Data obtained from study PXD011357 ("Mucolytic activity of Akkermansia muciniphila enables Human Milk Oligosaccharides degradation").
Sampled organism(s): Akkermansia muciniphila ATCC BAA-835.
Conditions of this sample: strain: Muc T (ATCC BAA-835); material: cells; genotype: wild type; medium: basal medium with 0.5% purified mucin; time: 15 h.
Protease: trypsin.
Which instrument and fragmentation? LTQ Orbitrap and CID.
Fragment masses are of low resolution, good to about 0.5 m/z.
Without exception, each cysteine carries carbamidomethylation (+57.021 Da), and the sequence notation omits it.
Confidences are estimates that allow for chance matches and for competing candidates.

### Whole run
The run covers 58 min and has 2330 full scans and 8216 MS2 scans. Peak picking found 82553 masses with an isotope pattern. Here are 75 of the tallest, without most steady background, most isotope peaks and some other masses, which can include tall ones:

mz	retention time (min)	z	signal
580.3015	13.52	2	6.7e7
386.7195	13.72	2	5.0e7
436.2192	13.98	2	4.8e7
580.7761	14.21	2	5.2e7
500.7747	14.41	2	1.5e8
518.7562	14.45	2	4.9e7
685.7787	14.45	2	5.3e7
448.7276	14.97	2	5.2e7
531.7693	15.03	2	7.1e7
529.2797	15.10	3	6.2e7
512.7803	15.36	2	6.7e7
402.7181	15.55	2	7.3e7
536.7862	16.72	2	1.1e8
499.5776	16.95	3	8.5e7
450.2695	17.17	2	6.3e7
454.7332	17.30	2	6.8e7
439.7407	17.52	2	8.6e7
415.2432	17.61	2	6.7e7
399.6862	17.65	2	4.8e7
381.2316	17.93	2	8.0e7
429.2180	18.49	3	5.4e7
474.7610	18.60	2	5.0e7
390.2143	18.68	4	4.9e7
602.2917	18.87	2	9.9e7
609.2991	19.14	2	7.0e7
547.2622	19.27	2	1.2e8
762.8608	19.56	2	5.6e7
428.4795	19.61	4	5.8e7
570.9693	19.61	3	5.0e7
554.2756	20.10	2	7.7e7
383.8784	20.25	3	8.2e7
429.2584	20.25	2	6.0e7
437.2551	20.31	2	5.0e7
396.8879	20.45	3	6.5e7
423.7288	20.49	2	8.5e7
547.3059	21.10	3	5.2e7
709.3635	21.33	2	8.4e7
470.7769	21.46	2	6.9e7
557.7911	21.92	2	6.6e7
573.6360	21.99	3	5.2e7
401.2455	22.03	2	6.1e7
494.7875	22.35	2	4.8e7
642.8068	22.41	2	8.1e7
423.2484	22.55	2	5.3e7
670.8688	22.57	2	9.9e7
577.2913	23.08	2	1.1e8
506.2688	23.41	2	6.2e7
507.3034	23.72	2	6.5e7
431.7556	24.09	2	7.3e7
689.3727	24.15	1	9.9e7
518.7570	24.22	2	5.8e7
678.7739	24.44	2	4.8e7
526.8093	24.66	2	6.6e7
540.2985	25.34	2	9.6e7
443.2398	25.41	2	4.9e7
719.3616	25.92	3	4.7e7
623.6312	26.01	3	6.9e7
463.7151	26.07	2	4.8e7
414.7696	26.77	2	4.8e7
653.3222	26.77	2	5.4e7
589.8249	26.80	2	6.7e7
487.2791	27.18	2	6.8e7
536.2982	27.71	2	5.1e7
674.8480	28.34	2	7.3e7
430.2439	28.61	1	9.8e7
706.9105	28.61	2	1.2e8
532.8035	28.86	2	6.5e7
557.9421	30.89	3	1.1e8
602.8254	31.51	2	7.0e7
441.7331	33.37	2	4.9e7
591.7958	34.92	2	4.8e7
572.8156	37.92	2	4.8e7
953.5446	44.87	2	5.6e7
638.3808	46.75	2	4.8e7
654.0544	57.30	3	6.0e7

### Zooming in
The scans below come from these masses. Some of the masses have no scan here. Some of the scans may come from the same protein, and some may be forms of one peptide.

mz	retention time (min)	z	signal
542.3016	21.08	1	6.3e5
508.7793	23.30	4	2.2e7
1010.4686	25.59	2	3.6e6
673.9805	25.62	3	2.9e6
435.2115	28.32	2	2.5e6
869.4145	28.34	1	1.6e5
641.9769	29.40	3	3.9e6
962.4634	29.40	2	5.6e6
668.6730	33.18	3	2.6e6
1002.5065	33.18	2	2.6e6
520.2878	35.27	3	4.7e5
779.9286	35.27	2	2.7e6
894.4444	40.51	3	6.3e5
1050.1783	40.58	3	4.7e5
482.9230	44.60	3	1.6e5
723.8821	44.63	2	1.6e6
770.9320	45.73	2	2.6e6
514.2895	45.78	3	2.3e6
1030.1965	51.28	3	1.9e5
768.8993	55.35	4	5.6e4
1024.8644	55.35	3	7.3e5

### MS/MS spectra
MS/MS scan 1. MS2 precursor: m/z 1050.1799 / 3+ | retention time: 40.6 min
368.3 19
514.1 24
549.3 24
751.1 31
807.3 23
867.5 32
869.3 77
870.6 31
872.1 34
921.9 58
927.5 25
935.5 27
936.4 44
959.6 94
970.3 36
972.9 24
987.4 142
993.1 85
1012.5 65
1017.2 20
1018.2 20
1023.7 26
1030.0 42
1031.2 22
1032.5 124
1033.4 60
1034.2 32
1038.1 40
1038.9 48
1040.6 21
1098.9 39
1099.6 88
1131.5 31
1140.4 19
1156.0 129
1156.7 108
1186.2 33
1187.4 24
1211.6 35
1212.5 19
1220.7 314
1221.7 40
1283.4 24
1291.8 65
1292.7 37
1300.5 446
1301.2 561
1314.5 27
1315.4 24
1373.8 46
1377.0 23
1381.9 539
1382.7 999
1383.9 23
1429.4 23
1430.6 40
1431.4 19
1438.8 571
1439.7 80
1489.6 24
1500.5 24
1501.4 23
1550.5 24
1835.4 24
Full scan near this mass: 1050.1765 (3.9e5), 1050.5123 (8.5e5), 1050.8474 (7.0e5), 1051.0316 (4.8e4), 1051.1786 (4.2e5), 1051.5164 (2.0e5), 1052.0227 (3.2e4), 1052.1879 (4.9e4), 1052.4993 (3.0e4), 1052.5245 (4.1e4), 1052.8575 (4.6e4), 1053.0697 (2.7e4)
Shortlist: {"NGTLYCENVNLQELADKESTPLYVYSK": 0.99}
Source protein: Diaminopimelate decarboxylase (lysA, B2UQ22)
Annotated peaks: {"b5": 549.3, "y13 2+": 751.1, "y14 2+": 807.3, "y7": 869.3, "y15 2+": 872.1, "y24 3+": 959.6, "y25-H2O 3+": 987.4, "y20 2+": 1156.0, "y21 2+": 1220.7, "y22-H2O 2+": 1291.8, "y22 2+": 1300.5, "y11": 1314.5, "y11 iso1": 1315.4, "b24 2+": 1377.0, "y23 2+": 1381.9, "y24 2+": 1438.8}

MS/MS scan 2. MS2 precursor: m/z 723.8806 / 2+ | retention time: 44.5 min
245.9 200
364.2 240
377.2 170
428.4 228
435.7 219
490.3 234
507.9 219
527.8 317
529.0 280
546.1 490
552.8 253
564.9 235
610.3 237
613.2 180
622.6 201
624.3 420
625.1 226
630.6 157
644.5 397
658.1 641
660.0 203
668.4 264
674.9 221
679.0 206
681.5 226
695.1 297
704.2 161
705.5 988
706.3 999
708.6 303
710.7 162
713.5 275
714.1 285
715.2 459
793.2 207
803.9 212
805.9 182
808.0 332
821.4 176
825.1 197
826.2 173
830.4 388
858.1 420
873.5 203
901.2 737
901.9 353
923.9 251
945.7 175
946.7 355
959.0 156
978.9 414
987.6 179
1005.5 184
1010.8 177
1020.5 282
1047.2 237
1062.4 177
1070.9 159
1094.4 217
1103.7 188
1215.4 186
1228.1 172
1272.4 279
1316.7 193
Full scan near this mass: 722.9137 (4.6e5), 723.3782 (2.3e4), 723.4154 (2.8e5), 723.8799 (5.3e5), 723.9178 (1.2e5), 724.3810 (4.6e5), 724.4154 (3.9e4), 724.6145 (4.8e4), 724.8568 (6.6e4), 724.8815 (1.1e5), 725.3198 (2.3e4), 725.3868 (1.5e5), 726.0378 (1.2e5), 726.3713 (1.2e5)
Shortlist: {"ACSNIAILNLMAR": 0.99}
Source protein: Diaminopimelate decarboxylase (lysA, B2UQ22)
Annotated peaks: {"y2": 245.9, "y3": 377.2, "y4": 490.3, "y9 2+": 507.9, "b5-NH3": 529.0, "b5": 546.1, "y10 2+": 564.9, "prec-H2O 2+": 715.2, "y7": 830.4, "y8": 901.2, "y11": 1215.4, "b12": 1272.4}

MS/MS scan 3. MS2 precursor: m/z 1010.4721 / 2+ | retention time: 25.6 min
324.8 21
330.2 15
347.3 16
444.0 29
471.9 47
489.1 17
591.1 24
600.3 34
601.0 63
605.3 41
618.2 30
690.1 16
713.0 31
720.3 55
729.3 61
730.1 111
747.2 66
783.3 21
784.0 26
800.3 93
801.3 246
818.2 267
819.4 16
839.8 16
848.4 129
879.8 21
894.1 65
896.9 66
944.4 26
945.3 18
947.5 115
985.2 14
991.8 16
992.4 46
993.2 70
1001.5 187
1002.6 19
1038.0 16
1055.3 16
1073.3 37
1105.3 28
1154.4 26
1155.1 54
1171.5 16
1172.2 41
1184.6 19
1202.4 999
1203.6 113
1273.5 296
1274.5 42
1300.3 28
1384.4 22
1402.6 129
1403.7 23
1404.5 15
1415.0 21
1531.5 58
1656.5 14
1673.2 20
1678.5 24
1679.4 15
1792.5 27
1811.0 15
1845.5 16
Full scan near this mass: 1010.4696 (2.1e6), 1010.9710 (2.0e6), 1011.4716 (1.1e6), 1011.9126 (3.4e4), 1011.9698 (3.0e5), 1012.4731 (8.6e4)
Shortlist: {"QVNFEEAPSAVQDEETAR": 0.99}
Source protein: DNA-directed RNA polymerase subunit alpha (rpoA, B2UL53)
Annotated peaks: {"b4-NH3": 471.9, "b5-H2O": 600.3, "b5-NH3": 601.0, "y5": 605.3, "b5": 618.2, "y6": 720.3, "b6-H2O": 729.3, "b6-NH3": 730.1, "b6": 747.2, "b7-H2O": 800.3, "b7-NH3": 801.3, "b7": 818.2, "b7 iso1": 819.4, "y7": 848.4, "y16 2+": 896.9, "y8": 947.5, "prec-H2O 2+": 1001.5, "b10-H2O": 1055.3, "b10": 1073.3, "y10": 1105.3, "b11-H2O": 1154.4, "y11": 1202.4, "y11 iso1": 1203.6, "y12": 1273.5, "y12 iso1": 1274.5, "b12": 1300.3, "y13-H2O": 1384.4, "y13": 1402.6, "y13 iso1": 1403.7, "y14": 1531.5, "y15": 1678.5, "y15 iso1": 1679.4, "y16": 1792.5}

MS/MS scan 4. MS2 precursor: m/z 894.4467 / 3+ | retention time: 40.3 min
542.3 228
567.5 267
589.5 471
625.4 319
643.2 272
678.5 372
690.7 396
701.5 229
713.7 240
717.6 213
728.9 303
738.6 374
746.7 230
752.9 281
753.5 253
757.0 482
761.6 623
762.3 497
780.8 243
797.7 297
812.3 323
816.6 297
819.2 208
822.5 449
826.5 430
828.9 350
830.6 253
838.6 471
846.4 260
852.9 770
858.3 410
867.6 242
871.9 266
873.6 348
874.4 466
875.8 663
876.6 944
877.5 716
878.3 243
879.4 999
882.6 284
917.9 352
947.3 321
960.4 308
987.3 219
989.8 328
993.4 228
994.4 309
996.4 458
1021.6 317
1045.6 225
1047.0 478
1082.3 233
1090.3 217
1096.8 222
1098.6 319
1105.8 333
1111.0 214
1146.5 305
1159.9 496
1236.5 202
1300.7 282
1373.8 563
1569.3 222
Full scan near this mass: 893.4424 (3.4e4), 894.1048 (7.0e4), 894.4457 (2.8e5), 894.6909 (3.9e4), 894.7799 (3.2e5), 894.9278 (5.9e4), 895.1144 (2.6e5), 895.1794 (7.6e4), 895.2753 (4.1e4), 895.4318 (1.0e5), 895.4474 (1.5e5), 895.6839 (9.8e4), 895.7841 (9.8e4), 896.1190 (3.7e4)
Shortlist: no confident match

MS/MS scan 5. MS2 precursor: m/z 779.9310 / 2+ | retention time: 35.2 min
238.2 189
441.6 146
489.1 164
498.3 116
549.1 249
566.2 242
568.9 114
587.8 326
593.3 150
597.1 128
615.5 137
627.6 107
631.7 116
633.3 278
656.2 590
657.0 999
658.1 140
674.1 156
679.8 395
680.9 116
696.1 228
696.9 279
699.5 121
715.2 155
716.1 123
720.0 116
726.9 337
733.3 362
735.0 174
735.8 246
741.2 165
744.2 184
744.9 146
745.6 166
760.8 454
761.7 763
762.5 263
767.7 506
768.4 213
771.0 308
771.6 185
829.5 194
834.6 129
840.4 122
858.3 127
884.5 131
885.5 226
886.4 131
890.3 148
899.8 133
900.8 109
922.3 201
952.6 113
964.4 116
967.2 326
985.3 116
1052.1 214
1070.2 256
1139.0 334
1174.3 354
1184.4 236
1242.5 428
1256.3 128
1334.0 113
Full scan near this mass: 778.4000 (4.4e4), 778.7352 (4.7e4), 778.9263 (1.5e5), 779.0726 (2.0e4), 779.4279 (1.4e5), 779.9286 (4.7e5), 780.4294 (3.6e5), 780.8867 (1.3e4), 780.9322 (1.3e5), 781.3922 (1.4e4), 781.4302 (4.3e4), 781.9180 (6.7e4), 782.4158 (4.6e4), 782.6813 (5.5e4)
Shortlist: {"EALAPLNAEVAYAVK": 0.90}
Source protein: Diaminopimelate decarboxylase (lysA, B2UQ22)
Annotated peaks: {"y11 2+": 587.8, "y6-NH3": 633.3, "y13 2+": 679.8, "prec-H2O 2+": 771.0, "y9": 964.4, "y11": 1174.3, "b12": 1242.5}

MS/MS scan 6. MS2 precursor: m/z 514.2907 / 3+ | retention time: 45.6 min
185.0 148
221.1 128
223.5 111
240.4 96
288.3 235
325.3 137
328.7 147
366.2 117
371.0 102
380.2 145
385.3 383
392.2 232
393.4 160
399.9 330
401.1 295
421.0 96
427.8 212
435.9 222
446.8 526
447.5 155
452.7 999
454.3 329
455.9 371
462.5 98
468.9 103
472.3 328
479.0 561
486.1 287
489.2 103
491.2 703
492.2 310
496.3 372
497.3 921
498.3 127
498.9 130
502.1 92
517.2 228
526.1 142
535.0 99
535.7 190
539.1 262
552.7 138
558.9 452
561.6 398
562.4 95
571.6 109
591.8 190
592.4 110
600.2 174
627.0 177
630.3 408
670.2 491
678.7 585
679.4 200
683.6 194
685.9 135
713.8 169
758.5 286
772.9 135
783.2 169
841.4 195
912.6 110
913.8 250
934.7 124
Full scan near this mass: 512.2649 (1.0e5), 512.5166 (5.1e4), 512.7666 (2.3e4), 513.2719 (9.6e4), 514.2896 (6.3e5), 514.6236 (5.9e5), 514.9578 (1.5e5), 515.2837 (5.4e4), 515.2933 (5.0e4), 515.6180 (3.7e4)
Shortlist: {"IAPADAMLQASAILR": 0.99}
Source protein: DNA-directed RNA polymerase subunit alpha (rpoA, B2UL53)
Annotated peaks: {"b2": 185.0, "y2": 288.3, "b8 2+": 392.2, "y4-H2O": 454.3, "b9 2+": 455.9, "y4": 472.3, "b6": 539.1, "y6": 630.3, "b7": 670.2, "y13 2+": 678.7, "y7": 758.5, "b8": 783.2}

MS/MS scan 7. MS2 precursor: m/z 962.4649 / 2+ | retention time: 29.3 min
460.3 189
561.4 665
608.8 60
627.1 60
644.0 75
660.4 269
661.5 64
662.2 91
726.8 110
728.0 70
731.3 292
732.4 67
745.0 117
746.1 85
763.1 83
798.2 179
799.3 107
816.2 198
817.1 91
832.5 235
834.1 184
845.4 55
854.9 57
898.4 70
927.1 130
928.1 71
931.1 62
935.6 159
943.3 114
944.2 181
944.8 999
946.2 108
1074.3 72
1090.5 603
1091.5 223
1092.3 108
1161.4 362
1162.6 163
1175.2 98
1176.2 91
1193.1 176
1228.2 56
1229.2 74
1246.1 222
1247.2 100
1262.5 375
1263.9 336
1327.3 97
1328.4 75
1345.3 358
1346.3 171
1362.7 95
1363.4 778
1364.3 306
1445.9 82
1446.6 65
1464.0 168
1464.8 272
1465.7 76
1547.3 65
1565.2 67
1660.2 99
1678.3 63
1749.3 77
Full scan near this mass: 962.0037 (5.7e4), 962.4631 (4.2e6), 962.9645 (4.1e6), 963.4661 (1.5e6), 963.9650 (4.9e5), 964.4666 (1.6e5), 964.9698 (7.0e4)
Shortlist: {"SENETTTAEETAVTTLAR": 0.99}
Source protein: DNA-directed RNA polymerase subunit alpha (rpoA, B2UL53)
Annotated peaks: {"y4 or b4": 460.3, "y5": 561.4, "y6": 660.4, "y6 iso1": 661.5, "b6": 662.2, "y7": 731.3, "y7 iso1": 732.4, "b7": 763.1, "b8-H2O": 816.2, "y8": 832.5, "b8": 834.1, "y16-H2O 2+": 845.4, "b10-H2O": 1074.3, "y10": 1090.5, "y10 iso1": 1091.5, "b10": 1092.3, "y11": 1161.4, "y11 iso1": 1162.6, "y12": 1262.5, "b13 or y13": 1363.4, "y14": 1464.8, "y14 iso1": 1465.7}

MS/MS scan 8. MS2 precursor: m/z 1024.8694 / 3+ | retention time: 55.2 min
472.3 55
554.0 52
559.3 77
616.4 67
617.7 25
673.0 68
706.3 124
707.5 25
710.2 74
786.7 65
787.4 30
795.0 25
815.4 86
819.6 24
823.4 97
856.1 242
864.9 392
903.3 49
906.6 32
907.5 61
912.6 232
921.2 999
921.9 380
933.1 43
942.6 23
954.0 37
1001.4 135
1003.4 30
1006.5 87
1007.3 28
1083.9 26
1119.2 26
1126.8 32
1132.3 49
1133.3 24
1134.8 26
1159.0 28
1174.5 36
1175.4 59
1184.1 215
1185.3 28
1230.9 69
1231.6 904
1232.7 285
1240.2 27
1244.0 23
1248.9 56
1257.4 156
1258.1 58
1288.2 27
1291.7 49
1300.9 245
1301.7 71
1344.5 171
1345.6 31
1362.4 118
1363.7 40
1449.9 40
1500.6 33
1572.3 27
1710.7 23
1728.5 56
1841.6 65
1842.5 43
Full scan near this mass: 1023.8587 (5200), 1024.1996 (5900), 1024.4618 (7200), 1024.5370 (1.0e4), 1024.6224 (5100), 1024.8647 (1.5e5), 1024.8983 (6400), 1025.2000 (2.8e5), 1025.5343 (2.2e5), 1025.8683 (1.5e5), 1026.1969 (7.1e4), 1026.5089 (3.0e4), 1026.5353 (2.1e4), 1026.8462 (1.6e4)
Shortlist: {"GFATGDENKVPDMPIGVIPIDSIFSPVTR": 0.90}
Source protein: DNA-directed RNA polymerase subunit alpha (rpoA, B2UL53)
Annotated peaks: {"y4": 472.3, "y5": 559.3, "y6": 706.3, "b15 2+": 786.7, "b16 2+": 815.4, "y16 2+": 856.1, "b17 2+": 864.9, "b9-NH3": 903.3, "b18-H2O 2+ or y17-H2O 2+": 912.6, "b18 2+ or y17 2+": 921.2, "b10-H2O": 1001.4, "y9-H2O": 1003.4, "b21 2+": 1083.9, "b23 2+": 1184.1, "y11": 1231.6, "y11 iso1": 1232.7, "b24 2+": 1257.4, "b25 2+": 1300.9, "y12 or b13-H2O": 1344.5, "b13": 1362.4, "y14": 1500.6, "b17": 1728.5}

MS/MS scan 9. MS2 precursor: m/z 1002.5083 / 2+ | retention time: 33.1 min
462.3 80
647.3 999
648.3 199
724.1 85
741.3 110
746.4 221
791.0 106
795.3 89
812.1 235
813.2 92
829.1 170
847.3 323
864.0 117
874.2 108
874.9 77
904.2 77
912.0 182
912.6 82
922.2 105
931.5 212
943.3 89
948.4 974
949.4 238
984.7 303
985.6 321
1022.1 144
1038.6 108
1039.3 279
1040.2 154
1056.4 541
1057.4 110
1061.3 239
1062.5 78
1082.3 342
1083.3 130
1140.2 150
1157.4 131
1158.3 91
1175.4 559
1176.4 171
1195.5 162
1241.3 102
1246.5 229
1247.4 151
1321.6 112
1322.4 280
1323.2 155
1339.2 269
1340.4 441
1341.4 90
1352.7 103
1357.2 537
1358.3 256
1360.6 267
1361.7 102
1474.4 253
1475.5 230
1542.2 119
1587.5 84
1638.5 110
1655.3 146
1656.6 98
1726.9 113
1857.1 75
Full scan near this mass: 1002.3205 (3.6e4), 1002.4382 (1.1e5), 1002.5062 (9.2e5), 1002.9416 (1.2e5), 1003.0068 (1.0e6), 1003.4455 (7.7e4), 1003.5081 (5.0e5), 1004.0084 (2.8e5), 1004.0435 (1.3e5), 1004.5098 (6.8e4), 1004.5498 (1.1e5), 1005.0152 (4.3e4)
Shortlist: {"AANCLNNANITTVGQLAMK": 0.99}
Source protein: DNA-directed RNA polymerase subunit alpha (rpoA, B2UL53)
Annotated peaks: {"y4": 462.3, "y6": 647.3, "y6 iso1": 648.3, "b7-NH3": 741.3, "y7": 746.4, "b8-NH3": 812.1, "b8-NH3 iso1": 813.2, "b8": 829.1, "y8": 847.3, "y16 2+": 874.9, "y17 2+": 931.5, "b9": 943.3, "y9": 948.4, "y9 iso1": 949.4, "b10-NH3": 1039.3, "b10-NH3 iso1": 1040.2, "b10": 1056.4, "b10 iso1": 1057.4, "y10": 1061.3, "b11": 1157.4, "b11 iso1": 1158.3, "y11": 1175.4, "y11 iso1": 1176.4, "b12-NH3": 1241.3, "y12": 1246.5, "y12 iso1": 1247.4, "y13": 1360.6, "y13 iso1": 1361.7, "y14": 1474.4, "y14 iso1": 1475.5, "y15": 1587.5, "b17": 1726.9}

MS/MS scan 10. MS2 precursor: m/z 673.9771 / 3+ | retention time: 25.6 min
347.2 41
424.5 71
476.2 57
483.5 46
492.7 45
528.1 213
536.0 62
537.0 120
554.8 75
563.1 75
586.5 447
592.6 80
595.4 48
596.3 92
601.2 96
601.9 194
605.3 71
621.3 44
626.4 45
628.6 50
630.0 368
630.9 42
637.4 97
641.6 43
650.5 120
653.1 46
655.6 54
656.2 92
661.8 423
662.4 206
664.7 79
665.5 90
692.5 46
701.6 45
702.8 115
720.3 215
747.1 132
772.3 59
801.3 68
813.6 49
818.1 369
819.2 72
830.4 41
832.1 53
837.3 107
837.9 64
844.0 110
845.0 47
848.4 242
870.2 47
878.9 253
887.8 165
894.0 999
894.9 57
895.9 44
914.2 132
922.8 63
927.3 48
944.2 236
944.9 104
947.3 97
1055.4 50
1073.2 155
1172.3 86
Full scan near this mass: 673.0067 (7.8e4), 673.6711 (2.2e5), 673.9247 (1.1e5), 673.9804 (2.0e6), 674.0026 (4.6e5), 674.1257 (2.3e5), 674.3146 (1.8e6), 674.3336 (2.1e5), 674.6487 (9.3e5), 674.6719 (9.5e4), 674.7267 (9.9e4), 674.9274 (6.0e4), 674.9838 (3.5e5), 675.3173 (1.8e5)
Same neutral mass as scan 3, at another charge and at about the same time. Shared peaks include that scan's b6, b7, b10, y6, y7 and y8.
Shortlist: {"QVNFEEAPSAVQDEETAR": 0.90}
Source protein: DNA-directed RNA polymerase subunit alpha (rpoA, B2UL53)
Annotated peaks: {"y7 2+": 424.5, "y4": 476.2, "b10-H2O 2+": 528.1, "b10 2+": 537.0, "b11 2+": 586.5, "y11 2+": 601.9, "y12 2+": 637.4, "b12 2+": 650.5, "y13 2+": 701.6, "y6": 720.3, "b6": 747.1, "b7": 818.1, "b7 iso1": 819.2, "b15 2+": 837.3, "y7": 848.4, "b16-H2O 2+": 878.9, "b16 2+ or y16-H2O 2+": 887.8, "b17-H2O 2+": 914.2, "y8": 947.3, "b10": 1073.2, "b11": 1172.3}

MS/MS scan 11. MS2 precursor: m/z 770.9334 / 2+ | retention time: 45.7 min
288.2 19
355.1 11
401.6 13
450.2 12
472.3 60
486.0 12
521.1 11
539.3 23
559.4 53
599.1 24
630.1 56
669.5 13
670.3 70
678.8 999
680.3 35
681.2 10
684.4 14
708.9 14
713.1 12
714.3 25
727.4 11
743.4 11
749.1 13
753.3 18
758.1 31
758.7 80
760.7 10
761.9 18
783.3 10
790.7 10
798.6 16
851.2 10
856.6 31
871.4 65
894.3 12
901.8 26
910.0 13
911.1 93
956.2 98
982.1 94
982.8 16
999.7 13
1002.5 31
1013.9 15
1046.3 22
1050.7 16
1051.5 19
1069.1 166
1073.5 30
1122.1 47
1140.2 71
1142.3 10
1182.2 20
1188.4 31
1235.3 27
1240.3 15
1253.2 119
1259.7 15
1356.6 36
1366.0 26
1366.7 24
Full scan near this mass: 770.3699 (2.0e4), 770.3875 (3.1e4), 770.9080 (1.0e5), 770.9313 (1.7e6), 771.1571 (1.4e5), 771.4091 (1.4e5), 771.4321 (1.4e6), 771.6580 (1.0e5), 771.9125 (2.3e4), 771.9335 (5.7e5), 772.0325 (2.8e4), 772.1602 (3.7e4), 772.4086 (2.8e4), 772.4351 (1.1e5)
Same neutral mass as scan 6, in a different charge state and at about the same time. Shared peaks include scan 6's b6, b7, y4 and y13 2+.
Shortlist: {"IAPADAMLQASAILR": 0.99}
Source protein: DNA-directed RNA polymerase subunit alpha (rpoA, B2UL53)
Annotated peaks: {"y4": 472.3, "b6": 539.3, "y5": 559.4, "b7": 670.3, "y13 2+": 678.8, "y14 2+": 714.3, "y8": 871.4, "b9": 911.1, "b10": 982.1, "y9": 1002.5, "b11": 1069.1, "y10": 1073.5, "y11": 1188.4, "b13-H2O": 1235.3, "b13": 1253.2, "y13": 1356.6, "b14": 1366.7}

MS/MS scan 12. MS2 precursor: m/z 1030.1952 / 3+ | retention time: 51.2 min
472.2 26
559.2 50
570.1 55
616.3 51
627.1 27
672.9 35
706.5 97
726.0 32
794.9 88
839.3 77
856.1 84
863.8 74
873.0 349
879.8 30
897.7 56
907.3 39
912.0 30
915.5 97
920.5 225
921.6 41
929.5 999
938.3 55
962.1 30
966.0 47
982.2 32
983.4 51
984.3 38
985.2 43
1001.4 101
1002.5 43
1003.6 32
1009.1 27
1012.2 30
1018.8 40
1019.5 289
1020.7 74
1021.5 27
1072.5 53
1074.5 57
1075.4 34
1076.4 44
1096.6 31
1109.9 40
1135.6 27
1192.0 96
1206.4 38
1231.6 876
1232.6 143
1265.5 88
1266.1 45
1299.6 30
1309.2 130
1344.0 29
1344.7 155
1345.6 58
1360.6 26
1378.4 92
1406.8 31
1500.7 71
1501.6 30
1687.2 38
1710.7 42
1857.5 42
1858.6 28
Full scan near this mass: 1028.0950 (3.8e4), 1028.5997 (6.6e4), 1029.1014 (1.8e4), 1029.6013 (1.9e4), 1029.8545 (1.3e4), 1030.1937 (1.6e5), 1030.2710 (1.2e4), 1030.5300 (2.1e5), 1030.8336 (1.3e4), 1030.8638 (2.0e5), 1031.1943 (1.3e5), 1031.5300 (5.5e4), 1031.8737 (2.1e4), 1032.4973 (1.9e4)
Compared with scan 8, the neutral mass is about 15.98 Da heavier. The peaks in common include that scan's y4, y6, y14 and y16 2+. Moved by the same mass, divided by the ion's charge: scan 8's b13 to 1378.4, b15 2+ to 794.9, b17 2+ to 873.0, b23 2+ to 1192.0, b24 2+ to 1265.5.
Shortlist: {"GFATGDENKVPDM[Oxidation]PIGVIPIDSIFSPVTR": 0.75, "GFSTGDENKVPDMPIGVIPIDSIFSPVTR": 0.10, "GFATGDENKVP[Oxidation]DMPIGVIPIDSIFSPVTR": 0.10}
Source protein: DNA-directed RNA polymerase subunit alpha (rpoA, B2UL53)
Annotated peaks (best match): {"y4": 472.2, "y12 2+": 672.9, "y6": 706.5, "b15 2+": 794.9, "y16 2+": 856.1, "b17 2+": 873.0, "y17 2+ or b18 2+": 929.5, "b10-H2O": 1001.4, "b10": 1019.5, "b10 iso1": 1020.7, "b22 2+": 1135.6, "b23 2+": 1192.0, "y22 2+": 1206.4, "y11 or b12": 1231.6, "b24 2+": 1265.5, "b25 2+": 1309.2, "y12": 1344.7, "y12 iso1": 1345.6, "b13-H2O": 1360.6, "b13": 1378.4, "y14": 1500.7, "y14 iso1": 1501.6}

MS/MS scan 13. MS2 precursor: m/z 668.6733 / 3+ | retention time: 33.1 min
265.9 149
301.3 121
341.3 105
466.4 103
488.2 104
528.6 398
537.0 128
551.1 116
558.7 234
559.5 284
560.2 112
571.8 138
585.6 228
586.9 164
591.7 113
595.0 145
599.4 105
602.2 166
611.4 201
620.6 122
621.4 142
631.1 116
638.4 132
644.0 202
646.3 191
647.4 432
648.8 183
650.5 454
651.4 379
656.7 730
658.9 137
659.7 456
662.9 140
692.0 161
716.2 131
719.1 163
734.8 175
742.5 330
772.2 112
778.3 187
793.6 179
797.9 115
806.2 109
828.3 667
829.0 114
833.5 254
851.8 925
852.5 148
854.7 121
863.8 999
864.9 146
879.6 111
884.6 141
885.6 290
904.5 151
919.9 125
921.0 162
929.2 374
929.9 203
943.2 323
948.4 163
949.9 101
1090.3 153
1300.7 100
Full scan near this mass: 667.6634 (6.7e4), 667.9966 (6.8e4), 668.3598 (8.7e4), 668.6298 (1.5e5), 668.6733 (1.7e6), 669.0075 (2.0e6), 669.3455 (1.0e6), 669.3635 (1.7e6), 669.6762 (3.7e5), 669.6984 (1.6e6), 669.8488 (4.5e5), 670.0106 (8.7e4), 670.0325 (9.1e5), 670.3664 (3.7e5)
The same neutral mass as scan 9, at another charge and at about the same time. The peaks in common include that scan's b9, y6 and y9.
Shortlist: {"AANCLNNANITTVGQLAMK": 0.90}
Source protein: DNA-directed RNA polymerase subunit alpha (rpoA, B2UL53)
Annotated peaks: {"b10 2+": 528.6, "b6": 644.0, "y6": 647.4, "prec-H2O 3+": 662.9, "b15 2+": 772.2, "b16 2+": 828.3, "b17 2+": 863.8, "b18 2+": 929.2, "b9": 943.2, "y9": 948.4}

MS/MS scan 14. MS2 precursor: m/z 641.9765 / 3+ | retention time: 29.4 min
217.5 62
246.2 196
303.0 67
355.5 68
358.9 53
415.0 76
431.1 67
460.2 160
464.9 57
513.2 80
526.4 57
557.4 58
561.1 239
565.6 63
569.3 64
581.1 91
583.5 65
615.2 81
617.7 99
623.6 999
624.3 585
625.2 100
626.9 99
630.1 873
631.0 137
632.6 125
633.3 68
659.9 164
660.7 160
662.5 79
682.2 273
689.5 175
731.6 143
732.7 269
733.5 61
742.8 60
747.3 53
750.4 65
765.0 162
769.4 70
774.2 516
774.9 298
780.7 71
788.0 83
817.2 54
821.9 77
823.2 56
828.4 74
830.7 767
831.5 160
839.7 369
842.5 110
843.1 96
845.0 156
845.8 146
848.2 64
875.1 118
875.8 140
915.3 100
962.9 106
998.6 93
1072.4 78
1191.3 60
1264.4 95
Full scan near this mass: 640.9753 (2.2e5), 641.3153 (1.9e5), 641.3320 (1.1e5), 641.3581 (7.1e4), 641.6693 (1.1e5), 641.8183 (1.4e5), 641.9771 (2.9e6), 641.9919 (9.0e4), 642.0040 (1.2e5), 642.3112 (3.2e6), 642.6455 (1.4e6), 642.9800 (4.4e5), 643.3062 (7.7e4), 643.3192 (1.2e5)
Shortlist: {"SENETTTAEETAVTTLAR": 0.99}
Source protein: DNA-directed RNA polymerase subunit alpha (rpoA, B2UL53)
Annotated peaks: {"y2": 246.2, "a3": 303.0, "b4 or y4": 460.2, "b5 or y5": 561.1, "b6": 662.5, "b13 2+ or y13 2+": 682.2, "y7": 731.6, "b14 2+ or y14 2+": 732.7, "b15-H2O 2+": 774.2, "b16 2+": 839.7, "b17 2+": 875.8, "b12": 1264.4}

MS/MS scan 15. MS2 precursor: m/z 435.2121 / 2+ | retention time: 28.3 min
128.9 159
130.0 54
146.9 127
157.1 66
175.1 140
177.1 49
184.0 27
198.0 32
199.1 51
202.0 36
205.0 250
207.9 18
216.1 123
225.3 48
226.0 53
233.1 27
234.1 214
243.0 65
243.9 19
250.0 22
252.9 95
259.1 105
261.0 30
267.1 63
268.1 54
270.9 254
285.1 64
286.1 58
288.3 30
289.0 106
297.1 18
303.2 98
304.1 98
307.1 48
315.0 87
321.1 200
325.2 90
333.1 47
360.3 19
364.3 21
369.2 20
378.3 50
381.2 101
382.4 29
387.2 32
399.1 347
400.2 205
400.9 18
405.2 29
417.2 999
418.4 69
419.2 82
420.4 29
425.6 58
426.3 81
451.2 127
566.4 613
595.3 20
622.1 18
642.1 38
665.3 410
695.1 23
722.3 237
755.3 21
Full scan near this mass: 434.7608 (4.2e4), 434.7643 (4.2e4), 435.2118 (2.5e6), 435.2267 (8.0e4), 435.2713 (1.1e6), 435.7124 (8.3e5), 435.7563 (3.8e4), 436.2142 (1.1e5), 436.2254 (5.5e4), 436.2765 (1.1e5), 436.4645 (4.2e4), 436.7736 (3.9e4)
Shortlist: {"FGVDFER": 0.99}
Source protein: Diaminopimelate decarboxylase (lysA, B2UQ22)
Annotated peaks: {"y1-H2O": 157.1, "y1": 175.1, "a2": 177.1, "b2": 205.0, "y5 2+": 333.1, "b4": 419.2, "b4 iso1": 420.4, "prec-H2O 2+": 426.3, "y3": 451.2, "y4": 566.4, "y5": 665.3, "y6": 722.3}

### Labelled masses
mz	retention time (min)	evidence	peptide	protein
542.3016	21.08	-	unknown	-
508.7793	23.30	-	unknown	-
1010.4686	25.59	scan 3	QVNFEEAPSAVQDEETAR	rpoA
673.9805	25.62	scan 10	QVNFEEAPSAVQDEETAR	rpoA
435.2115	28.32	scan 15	FGVDFER	lysA
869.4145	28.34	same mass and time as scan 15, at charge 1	FGVDFER	lysA
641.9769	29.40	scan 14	SENETTTAEETAVTTLAR	rpoA
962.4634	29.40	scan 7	SENETTTAEETAVTTLAR	rpoA
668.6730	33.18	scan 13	AANCLNNANITTVGQLAMK	rpoA
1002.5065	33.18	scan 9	AANCLNNANITTVGQLAMK	rpoA
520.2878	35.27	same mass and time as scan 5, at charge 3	EALAPLNAEVAYAVK	lysA
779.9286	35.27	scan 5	EALAPLNAEVAYAVK	lysA
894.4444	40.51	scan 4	unknown	-
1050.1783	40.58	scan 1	NGTLYCENVNLQELADKESTPLYVYSK	lysA
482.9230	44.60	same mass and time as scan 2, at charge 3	ACSNIAILNLMAR	lysA
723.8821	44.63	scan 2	ACSNIAILNLMAR	lysA
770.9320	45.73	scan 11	IAPADAMLQASAILR	rpoA
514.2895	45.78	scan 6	IAPADAMLQASAILR	rpoA
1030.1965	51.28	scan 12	GFATGDENKVPDM[Oxidation]PIGVIPIDSIFSPVTR (modification uncertain)	rpoA
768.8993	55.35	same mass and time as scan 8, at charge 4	GFATGDENKVPDMPIGVIPIDSIFSPVTR	rpoA
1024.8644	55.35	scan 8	GFATGDENKVPDMPIGVIPIDSIFSPVTR	rpoA

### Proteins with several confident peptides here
- Scans 1, 2, 5 and 15: 4 peptides of Diaminopimelate decarboxylase (lysA, B2UQ22). These scans cover residues 8-34, 46-73 and 171-177 of its 429 residues.
- Scans 3, 6, 7, 8, 9, 10, 11, 12, 13 and 14: 5 peptides of DNA-directed RNA polymerase subunit alpha (rpoA, B2UL53). These scans cover residues 2-19, 164-192, 221-235, 248-265 and 283-301 of its 374 residues.